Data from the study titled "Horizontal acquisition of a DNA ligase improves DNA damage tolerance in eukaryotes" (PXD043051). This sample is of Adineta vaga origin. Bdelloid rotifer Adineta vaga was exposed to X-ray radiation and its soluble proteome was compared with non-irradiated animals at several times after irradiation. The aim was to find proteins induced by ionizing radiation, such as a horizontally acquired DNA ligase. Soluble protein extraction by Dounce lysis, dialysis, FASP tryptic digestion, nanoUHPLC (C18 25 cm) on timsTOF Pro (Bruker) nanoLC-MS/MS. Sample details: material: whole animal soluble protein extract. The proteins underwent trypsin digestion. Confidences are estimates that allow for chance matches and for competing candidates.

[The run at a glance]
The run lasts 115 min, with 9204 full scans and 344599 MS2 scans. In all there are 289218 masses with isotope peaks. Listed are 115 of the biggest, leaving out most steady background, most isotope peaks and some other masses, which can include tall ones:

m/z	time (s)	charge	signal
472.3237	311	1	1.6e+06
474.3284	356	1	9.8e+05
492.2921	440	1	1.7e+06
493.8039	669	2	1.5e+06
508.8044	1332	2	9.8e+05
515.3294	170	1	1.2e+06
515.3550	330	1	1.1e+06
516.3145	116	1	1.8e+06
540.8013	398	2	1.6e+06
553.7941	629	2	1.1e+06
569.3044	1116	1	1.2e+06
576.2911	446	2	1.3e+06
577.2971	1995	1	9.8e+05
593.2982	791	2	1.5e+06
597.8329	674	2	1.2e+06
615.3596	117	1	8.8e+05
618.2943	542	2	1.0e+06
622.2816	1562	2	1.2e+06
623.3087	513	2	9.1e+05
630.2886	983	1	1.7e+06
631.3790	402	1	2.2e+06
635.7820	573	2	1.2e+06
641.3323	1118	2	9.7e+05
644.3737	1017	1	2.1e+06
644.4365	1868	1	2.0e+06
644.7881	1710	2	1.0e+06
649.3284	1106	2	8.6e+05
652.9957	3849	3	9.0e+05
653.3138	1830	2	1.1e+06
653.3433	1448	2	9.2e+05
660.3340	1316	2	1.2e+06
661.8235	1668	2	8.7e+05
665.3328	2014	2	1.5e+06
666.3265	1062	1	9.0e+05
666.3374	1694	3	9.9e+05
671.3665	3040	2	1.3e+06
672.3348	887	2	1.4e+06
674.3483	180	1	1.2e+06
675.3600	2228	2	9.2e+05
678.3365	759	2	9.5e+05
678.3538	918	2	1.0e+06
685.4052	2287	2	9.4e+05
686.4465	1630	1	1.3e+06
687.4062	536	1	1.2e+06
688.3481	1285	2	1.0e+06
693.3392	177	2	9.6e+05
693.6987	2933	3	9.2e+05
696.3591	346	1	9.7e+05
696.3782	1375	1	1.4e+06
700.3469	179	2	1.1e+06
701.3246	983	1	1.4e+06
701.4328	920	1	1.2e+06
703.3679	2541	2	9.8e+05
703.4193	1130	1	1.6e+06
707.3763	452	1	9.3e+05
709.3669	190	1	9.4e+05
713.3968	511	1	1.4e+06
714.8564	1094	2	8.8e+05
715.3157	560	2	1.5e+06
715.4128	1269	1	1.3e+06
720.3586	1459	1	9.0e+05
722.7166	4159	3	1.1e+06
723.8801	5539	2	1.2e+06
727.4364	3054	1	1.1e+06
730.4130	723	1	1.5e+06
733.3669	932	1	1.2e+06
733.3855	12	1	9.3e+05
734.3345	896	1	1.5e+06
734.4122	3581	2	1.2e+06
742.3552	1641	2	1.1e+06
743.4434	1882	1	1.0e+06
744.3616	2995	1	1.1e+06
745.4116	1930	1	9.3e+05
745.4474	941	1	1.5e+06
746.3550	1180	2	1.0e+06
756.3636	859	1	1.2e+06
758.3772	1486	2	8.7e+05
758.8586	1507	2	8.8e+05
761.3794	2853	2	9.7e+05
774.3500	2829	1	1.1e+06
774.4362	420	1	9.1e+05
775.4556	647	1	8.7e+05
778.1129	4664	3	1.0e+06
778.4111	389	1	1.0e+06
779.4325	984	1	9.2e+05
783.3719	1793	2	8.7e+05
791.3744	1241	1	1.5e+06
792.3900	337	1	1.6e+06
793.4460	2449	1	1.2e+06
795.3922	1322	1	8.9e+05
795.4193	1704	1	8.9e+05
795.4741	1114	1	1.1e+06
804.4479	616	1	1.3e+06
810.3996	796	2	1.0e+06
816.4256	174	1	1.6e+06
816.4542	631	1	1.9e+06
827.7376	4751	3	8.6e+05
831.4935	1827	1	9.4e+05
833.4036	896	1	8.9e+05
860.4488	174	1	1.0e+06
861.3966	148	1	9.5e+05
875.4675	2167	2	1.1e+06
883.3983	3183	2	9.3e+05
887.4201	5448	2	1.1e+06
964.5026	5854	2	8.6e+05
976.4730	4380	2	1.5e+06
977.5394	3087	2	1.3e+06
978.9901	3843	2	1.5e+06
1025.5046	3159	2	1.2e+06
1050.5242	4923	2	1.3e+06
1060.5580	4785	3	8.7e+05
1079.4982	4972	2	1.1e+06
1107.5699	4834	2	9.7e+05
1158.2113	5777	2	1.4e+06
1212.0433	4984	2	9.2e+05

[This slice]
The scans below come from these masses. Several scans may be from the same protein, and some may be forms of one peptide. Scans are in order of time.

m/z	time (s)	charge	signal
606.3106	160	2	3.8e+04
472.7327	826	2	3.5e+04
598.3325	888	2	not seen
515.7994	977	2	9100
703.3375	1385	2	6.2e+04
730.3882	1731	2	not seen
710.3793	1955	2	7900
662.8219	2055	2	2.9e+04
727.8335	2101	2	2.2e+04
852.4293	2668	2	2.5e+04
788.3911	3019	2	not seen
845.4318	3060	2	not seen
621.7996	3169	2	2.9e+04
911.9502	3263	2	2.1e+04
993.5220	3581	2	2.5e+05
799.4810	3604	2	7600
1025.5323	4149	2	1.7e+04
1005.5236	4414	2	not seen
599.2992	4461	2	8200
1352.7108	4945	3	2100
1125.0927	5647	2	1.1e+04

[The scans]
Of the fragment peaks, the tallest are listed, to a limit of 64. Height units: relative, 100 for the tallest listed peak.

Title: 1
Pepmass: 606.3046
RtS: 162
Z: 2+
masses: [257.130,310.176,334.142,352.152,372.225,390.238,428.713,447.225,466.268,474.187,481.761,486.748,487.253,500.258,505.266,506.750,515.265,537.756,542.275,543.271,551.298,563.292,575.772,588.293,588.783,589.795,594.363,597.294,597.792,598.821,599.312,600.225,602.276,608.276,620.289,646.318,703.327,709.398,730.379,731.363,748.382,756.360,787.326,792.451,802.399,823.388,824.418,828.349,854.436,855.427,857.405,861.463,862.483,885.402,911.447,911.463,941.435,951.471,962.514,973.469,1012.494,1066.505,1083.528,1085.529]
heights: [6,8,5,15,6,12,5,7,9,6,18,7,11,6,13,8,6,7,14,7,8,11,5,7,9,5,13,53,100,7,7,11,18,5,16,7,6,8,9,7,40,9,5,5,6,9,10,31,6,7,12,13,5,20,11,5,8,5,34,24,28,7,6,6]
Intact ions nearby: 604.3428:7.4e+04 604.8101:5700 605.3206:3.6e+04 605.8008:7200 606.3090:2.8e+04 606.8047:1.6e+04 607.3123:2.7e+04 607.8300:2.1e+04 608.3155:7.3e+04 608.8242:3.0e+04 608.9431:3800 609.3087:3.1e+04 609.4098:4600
Proposed sequence: QATSDDKGVYK, probability 99%
Source protein: Ig-like domain-containing protein (EDS130_LOCUS40038, A0A815Q749, Adineta ricciae)
What each peak is: 310.176 y2 | 447.225 y8-H2O(2+) | 466.268 y4 | 506.750 y9(2+) | 542.275 y10(2+) | 594.363 y5 | 597.294 parent-H2O(2+) | 597.792 parent-NH3(2+) | 600.225 b6-H2O | 709.398 y6 | 824.418 y7 | 885.402 b9-NH3 | 911.447 y8 | 1012.494 y9 | 1066.505 y10-NH3 | 1083.528 y10

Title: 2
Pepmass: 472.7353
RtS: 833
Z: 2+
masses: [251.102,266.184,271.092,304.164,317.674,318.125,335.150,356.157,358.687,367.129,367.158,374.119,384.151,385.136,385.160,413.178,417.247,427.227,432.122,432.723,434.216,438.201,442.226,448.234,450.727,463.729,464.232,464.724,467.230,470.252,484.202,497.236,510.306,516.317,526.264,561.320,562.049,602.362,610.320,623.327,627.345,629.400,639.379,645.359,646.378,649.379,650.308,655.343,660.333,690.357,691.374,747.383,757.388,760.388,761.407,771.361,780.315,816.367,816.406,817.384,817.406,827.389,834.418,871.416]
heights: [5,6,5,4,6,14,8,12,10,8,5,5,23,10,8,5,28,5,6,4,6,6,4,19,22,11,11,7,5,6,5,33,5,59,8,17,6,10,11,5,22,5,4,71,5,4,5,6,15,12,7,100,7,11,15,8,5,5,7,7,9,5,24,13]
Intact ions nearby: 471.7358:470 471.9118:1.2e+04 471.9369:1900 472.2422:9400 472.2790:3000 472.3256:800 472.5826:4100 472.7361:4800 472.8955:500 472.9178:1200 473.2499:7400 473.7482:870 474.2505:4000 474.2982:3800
Proposed sequence: QS[Dehydrated]GELIC[Carbamidomethyl]R, probability 70%; or something else, probability 30%
Source protein: Ig-like domain-containing protein (EDS130_LOCUS40038, A0A815Q749, Adineta ricciae), if the peptide is right
What each peak is: 318.125 y2-NH3 | 335.150 y2 | 356.157 a4 | 367.129 b4-NH3 | 384.151 b4 | 448.234 y3 | 463.729 parent-H2O(2+) | 464.232 parent-H2O(2+) iso1 | 497.236 b5 | 561.320 y4 | 610.320 b6 | 690.357 y5 | 747.383 y6 | 816.406 y7

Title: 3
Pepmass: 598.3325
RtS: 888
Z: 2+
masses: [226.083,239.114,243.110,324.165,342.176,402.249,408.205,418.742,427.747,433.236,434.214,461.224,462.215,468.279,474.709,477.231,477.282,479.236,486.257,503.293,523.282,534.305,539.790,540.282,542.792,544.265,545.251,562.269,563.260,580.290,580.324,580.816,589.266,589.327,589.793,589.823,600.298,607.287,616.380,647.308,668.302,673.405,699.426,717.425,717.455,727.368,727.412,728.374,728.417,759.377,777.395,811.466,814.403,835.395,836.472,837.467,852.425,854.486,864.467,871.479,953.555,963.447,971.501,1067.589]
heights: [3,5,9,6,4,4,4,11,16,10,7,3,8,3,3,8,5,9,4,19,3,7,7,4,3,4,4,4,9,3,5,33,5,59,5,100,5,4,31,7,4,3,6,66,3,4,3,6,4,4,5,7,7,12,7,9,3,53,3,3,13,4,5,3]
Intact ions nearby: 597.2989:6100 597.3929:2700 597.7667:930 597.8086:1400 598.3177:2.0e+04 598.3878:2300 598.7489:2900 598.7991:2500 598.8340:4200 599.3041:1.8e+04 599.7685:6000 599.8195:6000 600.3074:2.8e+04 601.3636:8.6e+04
Proposed sequence: QNVHTLTINR, probability 99%
Source protein: Ig-like domain-containing protein (EDS130_LOCUS40038, A0A815Q749, Adineta ricciae)
What each peak is: 226.083 b2-NH3 | 239.114 HT internal | 243.110 b2 | 324.165 b3-H2O | 342.176 b3 | 402.249 y3 | 418.742 y7-H2O(2+) | 427.747 y7(2+) | 461.224 b4-H2O | 462.215 b4-NH3 | 468.279 y8-H2O(2+) | 477.282 y8(2+) | 479.236 b4 | 503.293 y4 | 534.305 y9(2+) | 562.269 b5-H2O | 563.260 b5-NH3 | 580.290 b5 | 589.327 parent-H2O(2+) | 589.823 parent-NH3(2+) | 616.380 y5 | 699.426 y6-H2O | 717.425 y6 | 777.395 b7-NH3 | 836.472 y7-H2O | 837.467 y7-NH3 | 854.486 y7 | 953.555 y8 | 1067.589 y9

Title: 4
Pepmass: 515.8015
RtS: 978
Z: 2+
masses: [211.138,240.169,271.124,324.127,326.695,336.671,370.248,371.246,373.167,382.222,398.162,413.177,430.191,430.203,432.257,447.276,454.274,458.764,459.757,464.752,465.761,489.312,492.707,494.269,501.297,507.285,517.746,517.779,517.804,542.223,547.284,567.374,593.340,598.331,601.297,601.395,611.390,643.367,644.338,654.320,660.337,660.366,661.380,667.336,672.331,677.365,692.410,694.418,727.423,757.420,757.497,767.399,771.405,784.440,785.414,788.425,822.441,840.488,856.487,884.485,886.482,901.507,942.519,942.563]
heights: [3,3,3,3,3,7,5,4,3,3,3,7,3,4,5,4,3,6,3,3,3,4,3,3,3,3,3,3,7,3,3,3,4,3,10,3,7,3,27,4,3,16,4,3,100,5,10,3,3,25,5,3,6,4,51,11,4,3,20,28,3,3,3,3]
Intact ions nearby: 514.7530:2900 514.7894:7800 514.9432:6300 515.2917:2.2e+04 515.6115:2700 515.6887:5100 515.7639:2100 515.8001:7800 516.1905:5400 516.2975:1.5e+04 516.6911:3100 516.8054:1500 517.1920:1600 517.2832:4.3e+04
Proposed sequence: ASDRIEIVK, probability 70%; or something else, probability 30%
Source protein: Ig-like domain-containing protein (EDS130_LOCUS40038, A0A815Q749, Adineta ricciae), if the peptide is right
What each peak is: 336.671 b6(2+) | 370.248 y6-H2O(2+) | 413.177 b4-NH3 | 430.203 b4 | 507.285 parent-NH3(2+) | 601.395 y5 | 644.338 a6 | 654.320 b6-H2O | 672.331 b6 | 757.420 a7 | 757.497 y6 | 767.399 b7-H2O | 785.414 b7 | 856.487 a8 | 884.485 b8 | 942.519 y8-NH3

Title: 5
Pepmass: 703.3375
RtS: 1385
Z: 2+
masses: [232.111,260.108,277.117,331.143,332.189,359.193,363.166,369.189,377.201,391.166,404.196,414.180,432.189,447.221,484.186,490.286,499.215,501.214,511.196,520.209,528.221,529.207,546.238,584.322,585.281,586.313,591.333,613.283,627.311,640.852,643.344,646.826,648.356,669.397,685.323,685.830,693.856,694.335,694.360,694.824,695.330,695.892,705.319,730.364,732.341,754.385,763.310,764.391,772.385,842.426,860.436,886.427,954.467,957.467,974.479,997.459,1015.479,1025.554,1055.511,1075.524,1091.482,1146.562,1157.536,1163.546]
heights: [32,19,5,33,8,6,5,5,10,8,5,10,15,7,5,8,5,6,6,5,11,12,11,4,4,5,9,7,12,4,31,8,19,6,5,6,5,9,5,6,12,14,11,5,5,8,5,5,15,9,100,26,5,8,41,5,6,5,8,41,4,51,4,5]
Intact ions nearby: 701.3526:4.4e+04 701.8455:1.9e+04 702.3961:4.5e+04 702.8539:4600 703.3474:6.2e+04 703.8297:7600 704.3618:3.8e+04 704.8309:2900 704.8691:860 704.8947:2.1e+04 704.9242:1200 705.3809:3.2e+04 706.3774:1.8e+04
Proposed sequence: C[Carbamidomethyl]VATNPDGTIETK, probability 99%
Source protein: Ig-like domain-containing protein (EDS130_LOCUS40038, A0A815Q749, Adineta ricciae)
What each peak is: 232.111 a2 | 260.108 b2 | 331.143 b3 | 359.193 y3-H2O | 377.201 y3 | 404.196 a4 | 414.180 b4-H2O | 432.189 b4 | 490.286 y4 | 528.221 b5-H2O | 529.207 b5-NH3 | 546.238 b5 | 591.333 y5 | 613.283 PDGTIE internal | 648.356 y6 | 694.335 parent-H2O(2+) | 694.824 parent-NH3(2+) | 842.426 y8-H2O | 860.436 y8 | 974.479 y9 | 1075.524 y10 | 1146.562 y11

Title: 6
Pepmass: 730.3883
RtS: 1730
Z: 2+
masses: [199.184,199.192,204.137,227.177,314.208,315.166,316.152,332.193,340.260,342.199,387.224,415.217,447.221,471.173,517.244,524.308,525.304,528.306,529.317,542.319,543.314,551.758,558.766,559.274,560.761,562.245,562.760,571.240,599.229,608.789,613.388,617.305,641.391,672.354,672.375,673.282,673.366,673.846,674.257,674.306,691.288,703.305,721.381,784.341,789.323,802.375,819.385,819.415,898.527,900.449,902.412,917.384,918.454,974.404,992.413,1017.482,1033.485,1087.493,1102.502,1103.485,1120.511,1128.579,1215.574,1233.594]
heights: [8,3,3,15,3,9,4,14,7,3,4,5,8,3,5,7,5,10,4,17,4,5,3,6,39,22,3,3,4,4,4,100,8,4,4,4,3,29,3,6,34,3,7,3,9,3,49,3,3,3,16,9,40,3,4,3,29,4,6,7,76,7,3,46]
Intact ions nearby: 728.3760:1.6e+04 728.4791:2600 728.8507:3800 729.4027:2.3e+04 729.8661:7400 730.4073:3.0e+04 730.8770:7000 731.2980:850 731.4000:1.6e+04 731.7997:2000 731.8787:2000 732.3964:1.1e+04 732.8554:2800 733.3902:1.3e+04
Proposed sequence: LIISDAKE[Methyl]EDQGK, probability 35%; or LIISDAKEE[Methyl]DQGK, probability 35%; or LIISDAK[Methyl]EEDQGK, probability 15%; or something else, probability 15%
The fragments leave the site open.
Source protein: Ig-like domain-containing protein (EDS130_LOCUS40038, A0A815Q749, Adineta ricciae)
What each peak is, assuming the first: 199.184 a2 | 204.137 y2 | 227.177 b2 | 314.208 IIS internal | 315.166 y3-NH3 | 316.152 ISD internal | 332.193 y3 | 340.260 b3 | 447.221 y4 | 517.244 y9(2+) | 524.308 b5-H2O | 542.319 b5 | 551.758 y10-H2O(2+) | 560.761 y10(2+) | 608.789 y11-NH3(2+) | 617.305 y11(2+) | 673.846 y12(2+) | 721.381 parent-H2O(2+) | 900.449 y8-H2O | 918.454 y8 | 1033.485 y9 | 1102.502 y10-H2O | 1103.485 y10-NH3 | 1120.511 y10 | 1128.579 b10 | 1233.594 y11

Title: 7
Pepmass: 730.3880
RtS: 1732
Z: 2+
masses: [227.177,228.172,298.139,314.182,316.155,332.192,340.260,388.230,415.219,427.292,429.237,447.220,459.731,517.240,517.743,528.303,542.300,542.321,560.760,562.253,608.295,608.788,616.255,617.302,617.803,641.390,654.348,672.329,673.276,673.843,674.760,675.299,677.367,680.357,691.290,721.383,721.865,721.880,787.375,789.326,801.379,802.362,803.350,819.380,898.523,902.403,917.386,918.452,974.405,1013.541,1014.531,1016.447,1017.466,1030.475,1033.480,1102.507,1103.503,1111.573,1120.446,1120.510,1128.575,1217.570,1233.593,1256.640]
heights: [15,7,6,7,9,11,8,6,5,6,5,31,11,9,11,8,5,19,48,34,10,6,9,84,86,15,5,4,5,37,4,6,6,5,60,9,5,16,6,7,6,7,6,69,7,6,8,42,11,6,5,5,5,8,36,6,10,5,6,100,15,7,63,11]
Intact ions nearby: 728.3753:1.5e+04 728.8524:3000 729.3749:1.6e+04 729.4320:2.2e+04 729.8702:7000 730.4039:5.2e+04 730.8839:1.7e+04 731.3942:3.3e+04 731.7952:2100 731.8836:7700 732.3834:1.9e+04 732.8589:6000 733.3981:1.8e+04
Proposed sequence: LIISDAKE[Methyl]EDQGK, probability 35%; or LIISDAKEE[Methyl]DQGK, probability 35%; or LIISDAK[Methyl]EEDQGK, probability 15%
The fragments leave the site open.
Source protein: Ig-like domain-containing protein (EDS130_LOCUS40038, A0A815Q749, Adineta ricciae)
What each peak is, assuming the first: 227.177 b2 | 314.182 y3-H2O | 332.192 y3 | 340.260 b3 | 427.292 b4 | 429.237 IISD internal | 447.220 y4 | 459.731 y8(2+) | 517.240 y9(2+) | 517.743 y9(2+) iso1 | 542.321 b5 | 560.760 y10(2+) | 608.295 y11-H2O(2+) | 608.788 y11-NH3(2+) | 617.302 y11(2+) | 617.803 y11(2+) iso1 | 673.843 y12(2+) | 721.383 parent-H2O(2+) | 721.865 parent-NH3(2+) | 721.880 parent-H2O(2+) iso1 | 918.452 y8 | 1013.541 b9 | 1016.447 y9-NH3 | 1033.480 y9 | 1102.507 y10-H2O | 1120.510 y10 | 1128.575 b10 | 1233.593 y11 | 1256.640 b11

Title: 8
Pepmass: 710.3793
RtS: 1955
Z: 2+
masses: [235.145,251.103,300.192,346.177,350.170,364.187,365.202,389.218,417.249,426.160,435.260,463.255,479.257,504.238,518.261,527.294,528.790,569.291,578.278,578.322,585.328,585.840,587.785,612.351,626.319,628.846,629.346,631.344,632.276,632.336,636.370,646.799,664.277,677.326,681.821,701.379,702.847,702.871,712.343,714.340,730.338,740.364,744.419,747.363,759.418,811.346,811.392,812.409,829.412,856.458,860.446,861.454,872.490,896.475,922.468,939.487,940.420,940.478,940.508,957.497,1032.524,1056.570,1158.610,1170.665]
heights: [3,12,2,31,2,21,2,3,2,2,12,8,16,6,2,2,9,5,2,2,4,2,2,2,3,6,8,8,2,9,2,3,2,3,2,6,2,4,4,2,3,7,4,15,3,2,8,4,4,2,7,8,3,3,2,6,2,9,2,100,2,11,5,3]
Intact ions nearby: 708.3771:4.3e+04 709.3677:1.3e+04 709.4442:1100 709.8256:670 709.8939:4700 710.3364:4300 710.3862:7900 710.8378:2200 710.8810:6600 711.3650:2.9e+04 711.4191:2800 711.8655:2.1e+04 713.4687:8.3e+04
Proposed sequence: YSIVPIDKDGNAK, probability 99%
Source protein: Ig-like domain-containing protein (EDS130_LOCUS40038, A0A815Q749, Adineta ricciae)
What each peak is: 251.103 b2 | 300.192 SIV internal | 346.177 b3-H2O | 364.187 b3 | 389.218 y4 | 435.260 a4 | 463.255 b4 | 479.257 y9(2+) | 504.238 y5 | 528.790 y10(2+) | 569.291 PIDKD internal | 585.328 y11(2+) | 626.319 PIDKDG internal | 628.846 y12(2+) | 629.346 y12(2+) iso1 | 632.336 y6 | 701.379 parent-H2O(2+) | 730.338 y7-NH3 | 747.363 y7 | 860.446 y8 | 939.487 y9-H2O | 940.478 y9-NH3 | 957.497 y9 | 1056.570 y10

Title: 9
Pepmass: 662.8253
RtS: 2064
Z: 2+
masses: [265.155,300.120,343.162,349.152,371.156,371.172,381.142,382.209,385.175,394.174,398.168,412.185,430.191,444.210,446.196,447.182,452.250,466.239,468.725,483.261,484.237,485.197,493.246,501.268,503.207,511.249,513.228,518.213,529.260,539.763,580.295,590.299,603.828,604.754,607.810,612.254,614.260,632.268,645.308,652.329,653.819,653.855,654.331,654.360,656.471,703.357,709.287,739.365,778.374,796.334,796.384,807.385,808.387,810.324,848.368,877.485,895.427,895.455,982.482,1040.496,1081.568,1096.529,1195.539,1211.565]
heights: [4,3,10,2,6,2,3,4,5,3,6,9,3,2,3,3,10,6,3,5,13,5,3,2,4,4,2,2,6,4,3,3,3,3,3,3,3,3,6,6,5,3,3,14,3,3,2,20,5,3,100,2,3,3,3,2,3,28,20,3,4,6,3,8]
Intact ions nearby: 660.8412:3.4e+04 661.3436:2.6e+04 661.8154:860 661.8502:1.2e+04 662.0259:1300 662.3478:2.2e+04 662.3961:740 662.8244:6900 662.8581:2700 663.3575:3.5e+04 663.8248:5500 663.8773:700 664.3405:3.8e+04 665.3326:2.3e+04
Proposed sequence: LDNSVGSAEASFK, probability 99%
Source protein: Ig-like domain-containing protein (EDS130_LOCUS40038, A0A815Q749, Adineta ricciae)
What each peak is: 343.162 b3 | 412.185 b4-H2O | 430.191 b4 | 452.250 y4 | 501.268 a5 | 511.249 b5-H2O | 529.260 b5 | 539.763 y11-H2O(2+) | 652.329 y6 | 653.819 parent-H2O(2+) | 739.365 y7 | 778.374 y8-H2O | 796.384 y8 | 895.455 y9 | 982.482 y10 | 1096.529 y11 | 1211.565 y12

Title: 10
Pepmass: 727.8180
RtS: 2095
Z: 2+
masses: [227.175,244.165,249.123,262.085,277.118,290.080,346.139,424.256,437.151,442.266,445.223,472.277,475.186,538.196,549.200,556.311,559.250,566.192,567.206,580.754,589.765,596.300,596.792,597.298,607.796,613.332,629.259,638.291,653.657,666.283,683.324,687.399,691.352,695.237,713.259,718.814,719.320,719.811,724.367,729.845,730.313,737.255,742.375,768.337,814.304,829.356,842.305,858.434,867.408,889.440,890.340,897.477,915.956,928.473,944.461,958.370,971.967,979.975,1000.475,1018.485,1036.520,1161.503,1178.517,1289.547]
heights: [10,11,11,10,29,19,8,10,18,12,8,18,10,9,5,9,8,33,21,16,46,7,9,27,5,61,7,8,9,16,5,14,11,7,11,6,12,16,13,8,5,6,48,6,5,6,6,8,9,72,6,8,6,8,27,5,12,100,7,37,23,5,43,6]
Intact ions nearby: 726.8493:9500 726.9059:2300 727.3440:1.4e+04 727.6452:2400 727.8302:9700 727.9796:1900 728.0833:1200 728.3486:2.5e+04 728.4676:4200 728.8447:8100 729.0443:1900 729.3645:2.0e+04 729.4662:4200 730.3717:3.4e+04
Proposed sequence: FEC[Carbamidomethyl]EFEGNPTPK, probability 99%
Source protein: Ig-like domain-containing protein (EDS130_LOCUS40038, A0A815Q749, Adineta ricciae)
What each peak is: 244.165 y2 | 249.123 a2 | 262.085 EC[Carbamidomethyl]-CO internal | 277.118 b2 | 290.080 EC[Carbamidomethyl] internal | 424.256 y4-H2O | 437.151 b3 | 442.266 y4 | 445.223 y8(2+) | 538.196 a4 | 556.311 y5 | 566.192 b4 | 580.754 y10-H2O(2+) | 589.765 y10(2+) | 596.300 y6-NH3 | 613.332 y6 | 713.259 b5 | 718.814 parent-H2O(2+) | 724.367 y7-H2O | 742.375 y7 | 814.304 a6 | 842.305 b6 | 889.440 y8 | 1000.475 y9-H2O | 1018.485 y9 | 1178.517 y10 | 1289.547 y11-H2O

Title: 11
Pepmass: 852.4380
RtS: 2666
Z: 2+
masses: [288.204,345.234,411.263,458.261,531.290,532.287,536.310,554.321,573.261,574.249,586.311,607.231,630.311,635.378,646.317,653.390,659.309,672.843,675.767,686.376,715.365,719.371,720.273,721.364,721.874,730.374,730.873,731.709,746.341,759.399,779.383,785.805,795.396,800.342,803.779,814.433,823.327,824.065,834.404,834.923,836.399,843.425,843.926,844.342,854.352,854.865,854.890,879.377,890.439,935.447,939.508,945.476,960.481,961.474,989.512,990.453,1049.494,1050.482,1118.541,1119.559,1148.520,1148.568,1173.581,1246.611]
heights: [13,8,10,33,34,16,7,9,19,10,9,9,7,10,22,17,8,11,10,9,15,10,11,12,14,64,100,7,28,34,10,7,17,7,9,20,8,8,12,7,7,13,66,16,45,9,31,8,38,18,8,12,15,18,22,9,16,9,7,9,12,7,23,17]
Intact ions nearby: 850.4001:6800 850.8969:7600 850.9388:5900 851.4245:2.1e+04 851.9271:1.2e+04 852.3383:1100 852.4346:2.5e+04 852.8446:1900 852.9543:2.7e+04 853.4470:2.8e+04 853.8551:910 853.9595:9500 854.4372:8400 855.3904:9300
Proposed sequence: KLTDQEVMIDNEIR, probability 99%
Source protein: Ig-like domain-containing protein (EDS130_LOCUS40038, A0A815Q749, Adineta ricciae)
What each peak is: 288.204 y2 | 458.261 b4 | 531.290 y4 | 646.317 y5 | 715.365 b6 | 759.399 y6 | 779.383 y13-H2O(2+) | 814.433 b7 | 843.425 parent-H2O(2+) | 843.926 parent-NH3(2+) | 890.439 y7 | 945.476 b8 | 989.512 y8 | 1118.541 y9 | 1173.581 b10 | 1246.611 y10

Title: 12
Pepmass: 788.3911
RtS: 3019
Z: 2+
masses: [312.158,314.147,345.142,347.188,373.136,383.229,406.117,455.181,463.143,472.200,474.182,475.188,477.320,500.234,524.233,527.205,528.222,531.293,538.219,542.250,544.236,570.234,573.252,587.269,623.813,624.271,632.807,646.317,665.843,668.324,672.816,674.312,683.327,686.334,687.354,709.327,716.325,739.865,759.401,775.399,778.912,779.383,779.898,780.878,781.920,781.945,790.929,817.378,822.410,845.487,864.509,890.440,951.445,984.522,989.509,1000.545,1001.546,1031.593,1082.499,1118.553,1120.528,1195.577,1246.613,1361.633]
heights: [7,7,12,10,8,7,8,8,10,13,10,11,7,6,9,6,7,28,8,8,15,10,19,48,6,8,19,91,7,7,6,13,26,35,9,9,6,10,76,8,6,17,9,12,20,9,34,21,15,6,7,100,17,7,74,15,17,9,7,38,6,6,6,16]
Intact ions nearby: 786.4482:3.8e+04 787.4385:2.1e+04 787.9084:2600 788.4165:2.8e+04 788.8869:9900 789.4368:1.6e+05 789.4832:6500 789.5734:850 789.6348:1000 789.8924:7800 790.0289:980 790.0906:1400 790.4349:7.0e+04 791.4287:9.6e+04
Against scan 11, the neutral mass is about 128.09 Da lighter. Recurring here: scan 11's y4, y5, y6, y7, y8, y9 and y10. Shifted by that mass: that scan's b6 to 587.269 (b5 here), b7 to 686.334 (b6 here), b8 to 817.378 (b7 here).
Proposed sequence: LTDQEVMIDNEIR, probability 99%
Source protein: Ig-like domain-containing protein (EDS130_LOCUS40038, A0A815Q749, Adineta ricciae)
What each peak is: 312.158 b3-H2O | 345.142 TDQ internal | 373.136 DQE internal | 474.182 TDQE internal | 531.293 y4 | 587.269 b5 | 623.813 y10(2+) | 646.317 y5 | 668.324 b6-H2O | 672.816 y11-NH3(2+) | 686.334 b6 | 759.401 y6 | 779.383 parent-H2O(2+) | 817.378 b7 | 890.440 y7 | 989.509 y8 | 1118.553 y9 | 1246.613 y10 | 1361.633 y11

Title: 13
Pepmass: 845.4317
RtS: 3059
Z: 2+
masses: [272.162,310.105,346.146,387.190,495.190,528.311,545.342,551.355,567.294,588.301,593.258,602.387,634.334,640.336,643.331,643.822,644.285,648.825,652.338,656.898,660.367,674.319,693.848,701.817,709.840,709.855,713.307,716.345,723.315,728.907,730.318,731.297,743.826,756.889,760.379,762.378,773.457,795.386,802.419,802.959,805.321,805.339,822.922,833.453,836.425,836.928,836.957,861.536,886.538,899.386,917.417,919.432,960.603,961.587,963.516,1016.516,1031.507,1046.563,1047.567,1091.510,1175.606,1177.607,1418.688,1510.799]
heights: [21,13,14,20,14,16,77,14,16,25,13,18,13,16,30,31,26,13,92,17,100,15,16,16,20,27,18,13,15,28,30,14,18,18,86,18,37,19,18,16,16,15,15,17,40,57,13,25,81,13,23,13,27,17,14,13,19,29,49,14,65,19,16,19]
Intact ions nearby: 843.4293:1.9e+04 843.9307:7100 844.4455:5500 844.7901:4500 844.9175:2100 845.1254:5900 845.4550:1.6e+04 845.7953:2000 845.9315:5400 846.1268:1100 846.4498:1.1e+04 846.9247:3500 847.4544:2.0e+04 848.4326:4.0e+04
Proposed sequence: GLTDQEC[Carbamidomethyl]LIDKELR, probability 99%
Source protein: Ig-like domain-containing protein (EDS130_LOCUS40038, A0A815Q749, Adineta ricciae)
What each peak is: 272.162 b3 | 387.190 b4 | 528.311 y4-NH3 | 545.342 y4 | 588.301 y9(2+) | 643.331 y5-NH3 | 643.822 y10-NH3(2+) | 644.285 b6 | 652.338 y10(2+) | 660.367 y5 | 701.817 b12(2+) | 709.855 y11(2+) | 760.379 y12(2+) | 773.457 y6 | 836.425 parent-H2O(2+) | 836.928 parent-NH3(2+) | 886.538 y7 | 899.386 b8-H2O | 917.417 b8 | 1046.563 y8 | 1175.606 y9 | 1418.688 y11

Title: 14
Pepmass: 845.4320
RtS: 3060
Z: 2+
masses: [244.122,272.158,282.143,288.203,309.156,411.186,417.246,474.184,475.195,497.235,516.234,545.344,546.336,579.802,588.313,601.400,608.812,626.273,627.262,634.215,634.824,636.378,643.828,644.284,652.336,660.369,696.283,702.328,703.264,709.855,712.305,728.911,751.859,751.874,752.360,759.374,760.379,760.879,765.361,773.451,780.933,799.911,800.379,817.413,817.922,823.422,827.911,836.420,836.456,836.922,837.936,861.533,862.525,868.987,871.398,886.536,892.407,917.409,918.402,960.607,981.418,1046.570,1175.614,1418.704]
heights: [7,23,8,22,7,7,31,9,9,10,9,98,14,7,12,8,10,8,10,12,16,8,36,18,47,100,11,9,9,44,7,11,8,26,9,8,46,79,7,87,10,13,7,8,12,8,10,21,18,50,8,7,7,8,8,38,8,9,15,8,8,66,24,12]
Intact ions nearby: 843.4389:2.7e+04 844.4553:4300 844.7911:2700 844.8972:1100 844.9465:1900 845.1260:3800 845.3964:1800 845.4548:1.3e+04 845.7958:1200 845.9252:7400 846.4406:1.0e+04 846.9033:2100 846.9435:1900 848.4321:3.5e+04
The same precursor as scan 13 and at about the same time. Shared peaks include scan 13's y7, y8, y9, y9(2+), y10(2+), y11, y11(2+) and y12(2+).
Proposed sequence: GLTDQEC[Carbamidomethyl]LIDKELR, probability 99%
Source protein: Ig-like domain-containing protein (EDS130_LOCUS40038, A0A815Q749, Adineta ricciae)
What each peak is: 272.158 b3 | 288.203 y2 | 417.246 y3 | 474.184 TDQE internal | 497.235 b5-H2O | 545.344 y4 | 579.802 y9-NH3(2+) | 588.313 y9(2+) | 626.273 b6-H2O | 627.262 b6-NH3 | 643.828 y10-NH3(2+) | 644.284 b6 | 652.336 y10(2+) | 660.369 y5 | 709.855 y11(2+) | 751.859 y12-NH3(2+) | 752.360 y12-NH3(2+) iso1 | 760.379 y12(2+) | 760.879 y12(2+) iso1 | 773.451 y6 | 836.420 parent-H2O(2+) | 836.922 parent-NH3(2+) | 886.536 y7 | 917.409 b8 | 1046.570 y8 | 1175.614 y9 | 1418.704 y11

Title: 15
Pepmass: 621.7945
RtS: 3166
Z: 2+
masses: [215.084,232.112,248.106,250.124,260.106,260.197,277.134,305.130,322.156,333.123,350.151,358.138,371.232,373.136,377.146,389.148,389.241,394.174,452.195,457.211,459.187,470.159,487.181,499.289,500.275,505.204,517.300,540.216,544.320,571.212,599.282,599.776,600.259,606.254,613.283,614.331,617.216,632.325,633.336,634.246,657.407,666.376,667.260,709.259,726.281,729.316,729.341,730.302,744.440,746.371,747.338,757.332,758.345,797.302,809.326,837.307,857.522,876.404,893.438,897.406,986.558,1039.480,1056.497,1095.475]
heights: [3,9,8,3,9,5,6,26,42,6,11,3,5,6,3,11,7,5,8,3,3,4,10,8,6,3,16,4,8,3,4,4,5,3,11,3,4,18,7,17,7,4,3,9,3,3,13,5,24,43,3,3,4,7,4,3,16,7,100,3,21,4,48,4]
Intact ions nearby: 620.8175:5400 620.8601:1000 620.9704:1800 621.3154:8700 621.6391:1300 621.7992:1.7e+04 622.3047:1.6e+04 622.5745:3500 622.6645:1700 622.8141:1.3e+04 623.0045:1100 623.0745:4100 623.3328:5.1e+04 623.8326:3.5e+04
Proposed sequence: WYFNDQELK, probability 99%
Source protein: Ig-like domain-containing protein (EDS130_LOCUS40038, A0A815Q749, Adineta ricciae)
What each peak is: 260.197 y2 | 322.156 a2 | 350.151 b2 | 358.138 NDQ internal | 371.232 y3-H2O | 373.136 DQE internal | 377.146 FND internal | 389.241 y3 | 487.181 NDQE internal | 499.289 y4-H2O | 500.275 y4-NH3 | 505.204 FNDQ internal | 517.300 y4 | 613.283 parent-NH3(2+) | 632.325 y5 | 709.259 b5-NH3 | 726.281 b5 | 729.341 y6-NH3 | 746.371 y6 | 837.307 b6-NH3 | 876.404 y7-NH3 | 893.438 y7 | 1039.480 y8-NH3 | 1056.497 y8

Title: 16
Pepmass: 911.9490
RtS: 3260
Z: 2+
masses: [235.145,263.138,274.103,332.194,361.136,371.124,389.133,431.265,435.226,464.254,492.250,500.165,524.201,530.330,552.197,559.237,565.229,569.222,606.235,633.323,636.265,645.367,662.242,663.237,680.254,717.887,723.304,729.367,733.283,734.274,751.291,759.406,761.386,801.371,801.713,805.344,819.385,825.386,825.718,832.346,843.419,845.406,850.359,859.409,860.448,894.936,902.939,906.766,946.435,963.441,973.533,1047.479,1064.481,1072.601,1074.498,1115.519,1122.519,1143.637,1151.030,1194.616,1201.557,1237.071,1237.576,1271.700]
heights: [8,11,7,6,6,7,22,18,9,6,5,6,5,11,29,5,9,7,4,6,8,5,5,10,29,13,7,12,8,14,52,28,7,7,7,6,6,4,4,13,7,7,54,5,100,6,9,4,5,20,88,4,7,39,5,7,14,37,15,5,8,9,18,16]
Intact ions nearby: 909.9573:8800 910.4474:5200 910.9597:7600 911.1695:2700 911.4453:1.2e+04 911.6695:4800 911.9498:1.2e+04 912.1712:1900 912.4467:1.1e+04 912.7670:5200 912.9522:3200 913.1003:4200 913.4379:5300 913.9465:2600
Proposed sequence: DSGEYQAVITNDVGQVK, probability 99%
Source protein: Ig-like domain-containing protein (EDS130_LOCUS40038, A0A815Q749, Adineta ricciae)
What each peak is: 274.103 SGE internal | 361.136 a4 | 371.124 b4-H2O | 389.133 b4 | 431.265 y4 | 524.201 a5 | 530.330 y5 | 552.197 b5 | 662.242 b6-H2O | 680.254 b6 | 717.887 y13(2+) | 733.283 b7-H2O | 734.274 b7-NH3 | 751.291 b7 | 759.406 y7 | 832.346 b8-H2O | 843.419 y8-NH3 | 850.359 b8 | 860.448 y8 | 902.939 parent-H2O(2+) | 963.441 b9 | 973.533 y9 | 1064.481 b10 | 1072.601 y10 | 1143.637 y11 | 1271.700 y12

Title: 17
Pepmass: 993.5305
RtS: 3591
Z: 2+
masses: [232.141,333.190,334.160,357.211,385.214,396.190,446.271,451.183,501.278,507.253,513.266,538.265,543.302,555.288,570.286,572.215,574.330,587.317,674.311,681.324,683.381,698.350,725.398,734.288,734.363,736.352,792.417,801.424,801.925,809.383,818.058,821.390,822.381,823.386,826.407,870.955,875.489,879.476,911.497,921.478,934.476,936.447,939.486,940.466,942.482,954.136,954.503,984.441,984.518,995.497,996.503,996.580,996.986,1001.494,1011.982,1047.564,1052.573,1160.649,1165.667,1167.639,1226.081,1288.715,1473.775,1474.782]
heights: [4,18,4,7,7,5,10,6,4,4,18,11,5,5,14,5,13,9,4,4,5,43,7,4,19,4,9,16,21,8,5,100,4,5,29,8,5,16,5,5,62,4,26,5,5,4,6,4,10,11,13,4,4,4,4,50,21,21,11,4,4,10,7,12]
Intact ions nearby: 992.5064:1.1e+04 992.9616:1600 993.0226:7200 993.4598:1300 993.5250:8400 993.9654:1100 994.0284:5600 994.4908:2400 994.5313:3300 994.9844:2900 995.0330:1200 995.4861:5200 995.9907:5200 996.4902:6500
Proposed sequence: IDGVQGQQIIISC[Carbamidomethyl]QITGR, probability 99%
Source protein: Ig-like domain-containing protein (EDS130_LOCUS40038, A0A815Q749, Adineta ricciae)
What each peak is: 232.141 y2 | 333.190 y3 | 357.211 a4 | 385.214 b4 | 446.271 y4 | 513.266 b5 | 570.286 b6 | 574.330 y5 | 681.324 b7-NH3 | 698.350 b7 | 734.363 y6 | 792.417 y14-H2O(2+) | 801.424 y14(2+) | 801.925 y14(2+) iso1 | 809.383 b8-NH3 | 821.390 y7 | 826.407 b8 | 870.955 y16-NH3(2+) | 879.476 y16(2+) | 911.497 a9 | 921.478 b9-H2O | 934.476 y8 | 939.486 b9 | 984.518 parent-H2O(2+) | 1047.564 y9 | 1052.573 b10 | 1160.649 y10 | 1165.667 b11 | 1288.715 y11 | 1473.775 y13 | 1474.782 y13 iso1

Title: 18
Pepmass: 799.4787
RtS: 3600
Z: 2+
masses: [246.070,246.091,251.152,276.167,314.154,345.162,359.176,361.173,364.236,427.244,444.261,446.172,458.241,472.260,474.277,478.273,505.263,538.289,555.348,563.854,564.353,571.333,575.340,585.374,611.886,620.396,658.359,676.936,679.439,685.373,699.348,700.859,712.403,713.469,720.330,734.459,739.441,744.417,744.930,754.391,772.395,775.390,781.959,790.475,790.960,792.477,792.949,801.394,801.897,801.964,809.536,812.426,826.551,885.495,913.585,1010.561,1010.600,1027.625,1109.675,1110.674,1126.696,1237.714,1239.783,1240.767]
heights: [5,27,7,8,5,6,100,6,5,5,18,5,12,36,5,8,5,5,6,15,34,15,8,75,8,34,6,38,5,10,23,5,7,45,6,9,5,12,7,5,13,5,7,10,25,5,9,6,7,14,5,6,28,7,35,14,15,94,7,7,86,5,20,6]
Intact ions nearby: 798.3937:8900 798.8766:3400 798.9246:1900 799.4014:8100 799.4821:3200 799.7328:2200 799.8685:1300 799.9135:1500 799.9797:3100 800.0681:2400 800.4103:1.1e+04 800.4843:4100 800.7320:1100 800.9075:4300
Proposed sequence: MNLIVNSIKPVITR, probability 99%
Source protein: Ig-like domain-containing protein (EDS130_LOCUS40038, A0A815Q749, Adineta ricciae)
What each peak is: 246.091 b2 | 276.167 y2 | 359.176 b3 | 472.260 b4 | 563.854 y10(2+) | 571.333 b5 | 585.374 y5 | 611.886 y11-NH3(2+) | 620.396 y11(2+) | 676.936 y12(2+) | 685.373 b6 | 713.469 y6 | 754.391 b7-H2O | 790.475 parent-H2O(2+) | 790.960 parent-NH3(2+) | 826.551 y7 | 885.495 b8 | 913.585 y8 | 1010.600 y9-NH3 | 1027.625 y9 | 1109.675 y10-NH3 | 1110.674 y10-NH3 iso1 | 1126.696 y10 | 1239.783 y11

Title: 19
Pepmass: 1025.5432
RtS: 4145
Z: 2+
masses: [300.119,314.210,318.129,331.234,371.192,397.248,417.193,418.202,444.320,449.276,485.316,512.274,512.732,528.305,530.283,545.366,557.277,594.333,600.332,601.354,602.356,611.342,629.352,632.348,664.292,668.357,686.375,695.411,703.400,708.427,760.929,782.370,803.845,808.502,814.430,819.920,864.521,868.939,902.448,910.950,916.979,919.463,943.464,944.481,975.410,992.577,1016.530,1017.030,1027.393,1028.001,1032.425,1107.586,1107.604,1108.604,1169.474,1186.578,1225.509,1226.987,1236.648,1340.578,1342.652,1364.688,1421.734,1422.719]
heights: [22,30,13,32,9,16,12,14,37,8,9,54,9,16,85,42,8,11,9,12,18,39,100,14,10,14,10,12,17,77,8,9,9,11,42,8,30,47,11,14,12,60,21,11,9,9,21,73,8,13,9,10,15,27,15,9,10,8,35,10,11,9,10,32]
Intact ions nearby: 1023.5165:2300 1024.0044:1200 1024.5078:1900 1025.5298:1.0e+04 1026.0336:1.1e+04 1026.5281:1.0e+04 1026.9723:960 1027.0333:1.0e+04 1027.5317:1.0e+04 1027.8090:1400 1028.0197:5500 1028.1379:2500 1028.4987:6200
Proposed sequence: LVTTDVGQEDQGVYTLIAK, probability 99%
Source protein: Ig-like domain-containing protein (EDS130_LOCUS40038, A0A815Q749, Adineta ricciae)
What each peak is: 300.119 TTD-H2O internal | 314.210 b3 | 318.129 TTD internal | 331.234 y3 | 397.248 b4-H2O | 444.320 y4 | 512.274 b5-H2O | 530.283 b5 | 545.366 y5 | 601.354 a6 | 611.342 b6-H2O | 629.352 b6 | 668.357 b7-H2O | 686.375 b7 | 708.427 y6 | 814.430 b8 | 864.521 y8 | 868.939 y16(2+) | 910.950 y17-NH3(2+) | 919.463 y17(2+) | 943.464 b9 | 992.577 y9 | 1016.530 parent-H2O(2+) | 1017.030 parent-NH3(2+) | 1107.604 y10 | 1236.648 y11 | 1342.652 b13 | 1421.734 y13

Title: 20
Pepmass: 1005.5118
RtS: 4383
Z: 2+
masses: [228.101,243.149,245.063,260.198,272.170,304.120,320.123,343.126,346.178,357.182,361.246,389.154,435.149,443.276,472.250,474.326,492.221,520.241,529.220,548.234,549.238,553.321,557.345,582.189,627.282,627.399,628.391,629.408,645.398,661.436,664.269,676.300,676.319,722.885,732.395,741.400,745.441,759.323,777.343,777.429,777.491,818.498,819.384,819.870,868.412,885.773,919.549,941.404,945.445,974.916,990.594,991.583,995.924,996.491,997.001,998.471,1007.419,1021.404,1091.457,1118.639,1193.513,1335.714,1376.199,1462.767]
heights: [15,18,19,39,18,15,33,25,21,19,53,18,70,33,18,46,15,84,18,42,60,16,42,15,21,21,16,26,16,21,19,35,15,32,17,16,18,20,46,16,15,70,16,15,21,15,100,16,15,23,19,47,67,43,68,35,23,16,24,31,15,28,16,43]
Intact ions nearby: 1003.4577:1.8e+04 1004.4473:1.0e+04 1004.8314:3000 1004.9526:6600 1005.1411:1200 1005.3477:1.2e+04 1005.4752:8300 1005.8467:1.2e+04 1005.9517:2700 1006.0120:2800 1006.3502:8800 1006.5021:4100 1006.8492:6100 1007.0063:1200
Proposed sequence: DGFDIQTDQATGTSVLTIK, probability 99%
Source protein: Ig-like domain-containing protein (EDS130_LOCUS40038, A0A815Q749, Adineta ricciae)
What each peak is: 260.198 y2 | 320.123 b3 | 361.246 y3 | 435.149 b4 | 474.326 y4 | 520.241 a5 | 548.234 b5 | 676.300 b6 | 722.885 y14-H2O(2+) | 759.323 b7-H2O | 777.343 b7 | 818.498 y8 | 919.549 y9 | 990.594 y10 | 996.491 parent-H2O(2+) | 997.001 parent-NH3(2+) | 1091.457 b10 | 1118.639 y11 | 1462.767 y14

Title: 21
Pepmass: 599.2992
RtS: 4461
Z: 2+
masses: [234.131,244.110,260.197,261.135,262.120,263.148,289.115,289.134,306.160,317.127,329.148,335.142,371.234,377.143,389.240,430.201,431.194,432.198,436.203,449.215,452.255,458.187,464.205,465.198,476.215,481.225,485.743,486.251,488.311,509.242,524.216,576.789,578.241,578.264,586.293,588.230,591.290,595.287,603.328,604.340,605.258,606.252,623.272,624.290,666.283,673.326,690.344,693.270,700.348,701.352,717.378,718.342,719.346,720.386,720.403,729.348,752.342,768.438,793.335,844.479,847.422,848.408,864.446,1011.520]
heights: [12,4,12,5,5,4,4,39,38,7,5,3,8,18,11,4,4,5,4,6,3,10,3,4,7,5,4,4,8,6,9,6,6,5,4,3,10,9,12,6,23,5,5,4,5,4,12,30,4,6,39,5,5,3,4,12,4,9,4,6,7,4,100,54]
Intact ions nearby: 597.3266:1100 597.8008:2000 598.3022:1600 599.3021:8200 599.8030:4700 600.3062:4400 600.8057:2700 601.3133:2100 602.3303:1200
Proposed sequence: WFFNDVELK, probability 99%
Source protein: Ig-like domain-containing protein (EDS130_LOCUS40038, A0A815Q749, Adineta ricciae)
What each peak is: 260.197 y2 | 262.120 FN internal | 306.160 a2 | 329.148 NDV internal | 371.234 y3-H2O | 377.143 FND internal | 389.240 y3 | 458.187 NDVE internal | 476.215 FNDV internal | 481.225 b3 | 488.311 y4 | 524.216 FFND internal | 578.241 b4-NH3 | 603.328 y5 | 693.270 b5-NH3 | 700.348 y6-NH3 | 717.378 y6 | 847.422 y7-NH3 | 864.446 y7 | 1011.520 y8

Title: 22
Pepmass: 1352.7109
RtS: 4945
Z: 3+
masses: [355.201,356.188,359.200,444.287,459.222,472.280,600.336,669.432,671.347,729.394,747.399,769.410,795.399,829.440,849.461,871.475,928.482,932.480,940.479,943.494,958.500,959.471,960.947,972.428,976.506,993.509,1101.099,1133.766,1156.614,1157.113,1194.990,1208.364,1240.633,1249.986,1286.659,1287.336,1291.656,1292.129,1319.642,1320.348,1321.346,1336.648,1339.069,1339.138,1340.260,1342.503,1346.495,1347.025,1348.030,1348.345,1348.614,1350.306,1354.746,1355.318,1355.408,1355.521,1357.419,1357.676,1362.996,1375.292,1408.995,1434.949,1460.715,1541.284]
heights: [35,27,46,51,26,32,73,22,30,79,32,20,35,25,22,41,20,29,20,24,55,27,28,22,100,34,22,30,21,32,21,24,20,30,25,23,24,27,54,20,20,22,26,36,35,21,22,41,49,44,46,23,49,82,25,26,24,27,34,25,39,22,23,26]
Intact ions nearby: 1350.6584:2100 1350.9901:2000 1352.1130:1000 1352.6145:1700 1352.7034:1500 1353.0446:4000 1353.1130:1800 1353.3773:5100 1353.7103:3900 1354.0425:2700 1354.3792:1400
Proposed sequence: VTASLQFTQPLQDTDVLNTQNATLTC[Carbamidomethyl]EVQGIPKPTVK, probability 60%; or something else, probability 40%
Source protein: Ig-like domain-containing protein (EDS130_LOCUS40038, A0A815Q749, Adineta ricciae), if the peptide is right
What each peak is: 444.287 y4 | 472.280 b5 | 600.336 b6 | 669.432 y6 | 729.394 b7-H2O | 747.399 b7 | 871.475 y16(2+) | 958.500 b9-H2O | 959.471 b9-NH3 | 976.506 b9 | 1156.614 y21(2+) | 1157.113 y21(2+) iso1 | 1347.025 parent-NH3(3+)

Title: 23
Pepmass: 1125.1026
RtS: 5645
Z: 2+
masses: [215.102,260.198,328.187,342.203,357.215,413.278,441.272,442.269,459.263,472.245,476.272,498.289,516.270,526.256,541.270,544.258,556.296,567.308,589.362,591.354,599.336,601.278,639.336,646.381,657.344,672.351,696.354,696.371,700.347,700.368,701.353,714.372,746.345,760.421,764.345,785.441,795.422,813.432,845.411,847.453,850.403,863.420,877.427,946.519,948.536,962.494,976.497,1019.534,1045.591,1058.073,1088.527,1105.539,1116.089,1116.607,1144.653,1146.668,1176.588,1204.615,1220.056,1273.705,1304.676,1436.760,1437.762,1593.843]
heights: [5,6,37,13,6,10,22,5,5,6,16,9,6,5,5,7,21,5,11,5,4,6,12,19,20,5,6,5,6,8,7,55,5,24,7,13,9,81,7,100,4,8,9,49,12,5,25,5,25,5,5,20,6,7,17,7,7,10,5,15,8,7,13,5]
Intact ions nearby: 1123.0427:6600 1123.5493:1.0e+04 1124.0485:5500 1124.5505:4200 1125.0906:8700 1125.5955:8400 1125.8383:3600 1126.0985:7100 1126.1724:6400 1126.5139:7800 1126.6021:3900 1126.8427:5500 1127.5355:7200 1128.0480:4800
Proposed sequence: none found

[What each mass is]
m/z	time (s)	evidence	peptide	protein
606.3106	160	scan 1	QATSDDKGVYK	Ig-like domain-containing protein (A0A815Q749)
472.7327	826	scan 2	QS[Dehydrated]GELIC[Carbamidomethyl]R (uncertain)	Ig-like domain-containing protein (A0A815Q749), if the peptide is right
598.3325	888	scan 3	QNVHTLTINR	Ig-like domain-containing protein (A0A815Q749)
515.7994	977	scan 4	ASDRIEIVK (uncertain)	Ig-like domain-containing protein (A0A815Q749), if the peptide is right
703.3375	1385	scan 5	C[Carbamidomethyl]VATNPDGTIETK	Ig-like domain-containing protein (A0A815Q749)
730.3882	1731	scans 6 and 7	LIISDAKE[Methyl]EDQGK (site uncertain)	Ig-like domain-containing protein (A0A815Q749)
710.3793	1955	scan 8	YSIVPIDKDGNAK	Ig-like domain-containing protein (A0A815Q749)
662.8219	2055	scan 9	LDNSVGSAEASFK	Ig-like domain-containing protein (A0A815Q749)
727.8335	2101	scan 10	FEC[Carbamidomethyl]EFEGNPTPK	Ig-like domain-containing protein (A0A815Q749)
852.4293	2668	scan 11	KLTDQEVMIDNEIR	Ig-like domain-containing protein (A0A815Q749)
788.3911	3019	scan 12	LTDQEVMIDNEIR	Ig-like domain-containing protein (A0A815Q749)
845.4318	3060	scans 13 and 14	GLTDQEC[Carbamidomethyl]LIDKELR	Ig-like domain-containing protein (A0A815Q749)
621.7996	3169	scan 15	WYFNDQELK	Ig-like domain-containing protein (A0A815Q749)
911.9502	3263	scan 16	DSGEYQAVITNDVGQVK	Ig-like domain-containing protein (A0A815Q749)
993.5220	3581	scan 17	IDGVQGQQIIISC[Carbamidomethyl]QITGR	Ig-like domain-containing protein (A0A815Q749)
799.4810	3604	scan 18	MNLIVNSIKPVITR	Ig-like domain-containing protein (A0A815Q749)
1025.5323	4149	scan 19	LVTTDVGQEDQGVYTLIAK	Ig-like domain-containing protein (A0A815Q749)
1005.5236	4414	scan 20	DGFDIQTDQATGTSVLTIK	Ig-like domain-containing protein (A0A815Q749)
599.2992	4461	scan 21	WFFNDVELK	Ig-like domain-containing protein (A0A815Q749)
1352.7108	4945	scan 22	VTASLQFTQPLQDTDVLNTQNATLTC[Carbamidomethyl]EVQGIPKPTVK (uncertain)	Ig-like domain-containing protein (A0A815Q749), if the peptide is right
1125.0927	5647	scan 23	no label	-

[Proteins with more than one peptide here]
- Scans 1, 3, 5, 6, 7, 8, 9, 10, 11, 12, 13, 14, 15, 16, 17, 18, 19, 20 and 21: 17 peptides of Ig-like domain-containing protein (EDS130_LOCUS40038, A0A815Q749, Adineta ricciae). These scans cover residues 3128-3140, 3210-3218, 3229-3238, 3357-3370, 3564-3577, 3781-3789, 3820-3832, 4081-4099, 4806-4823, 4859-4871, 5258-5270, 5282-5295, 5430-5440, 5718-5734, 5766-5777 and 6002-6020 of its 18656 residues. Scans 2, 4 and 22 may belong here too.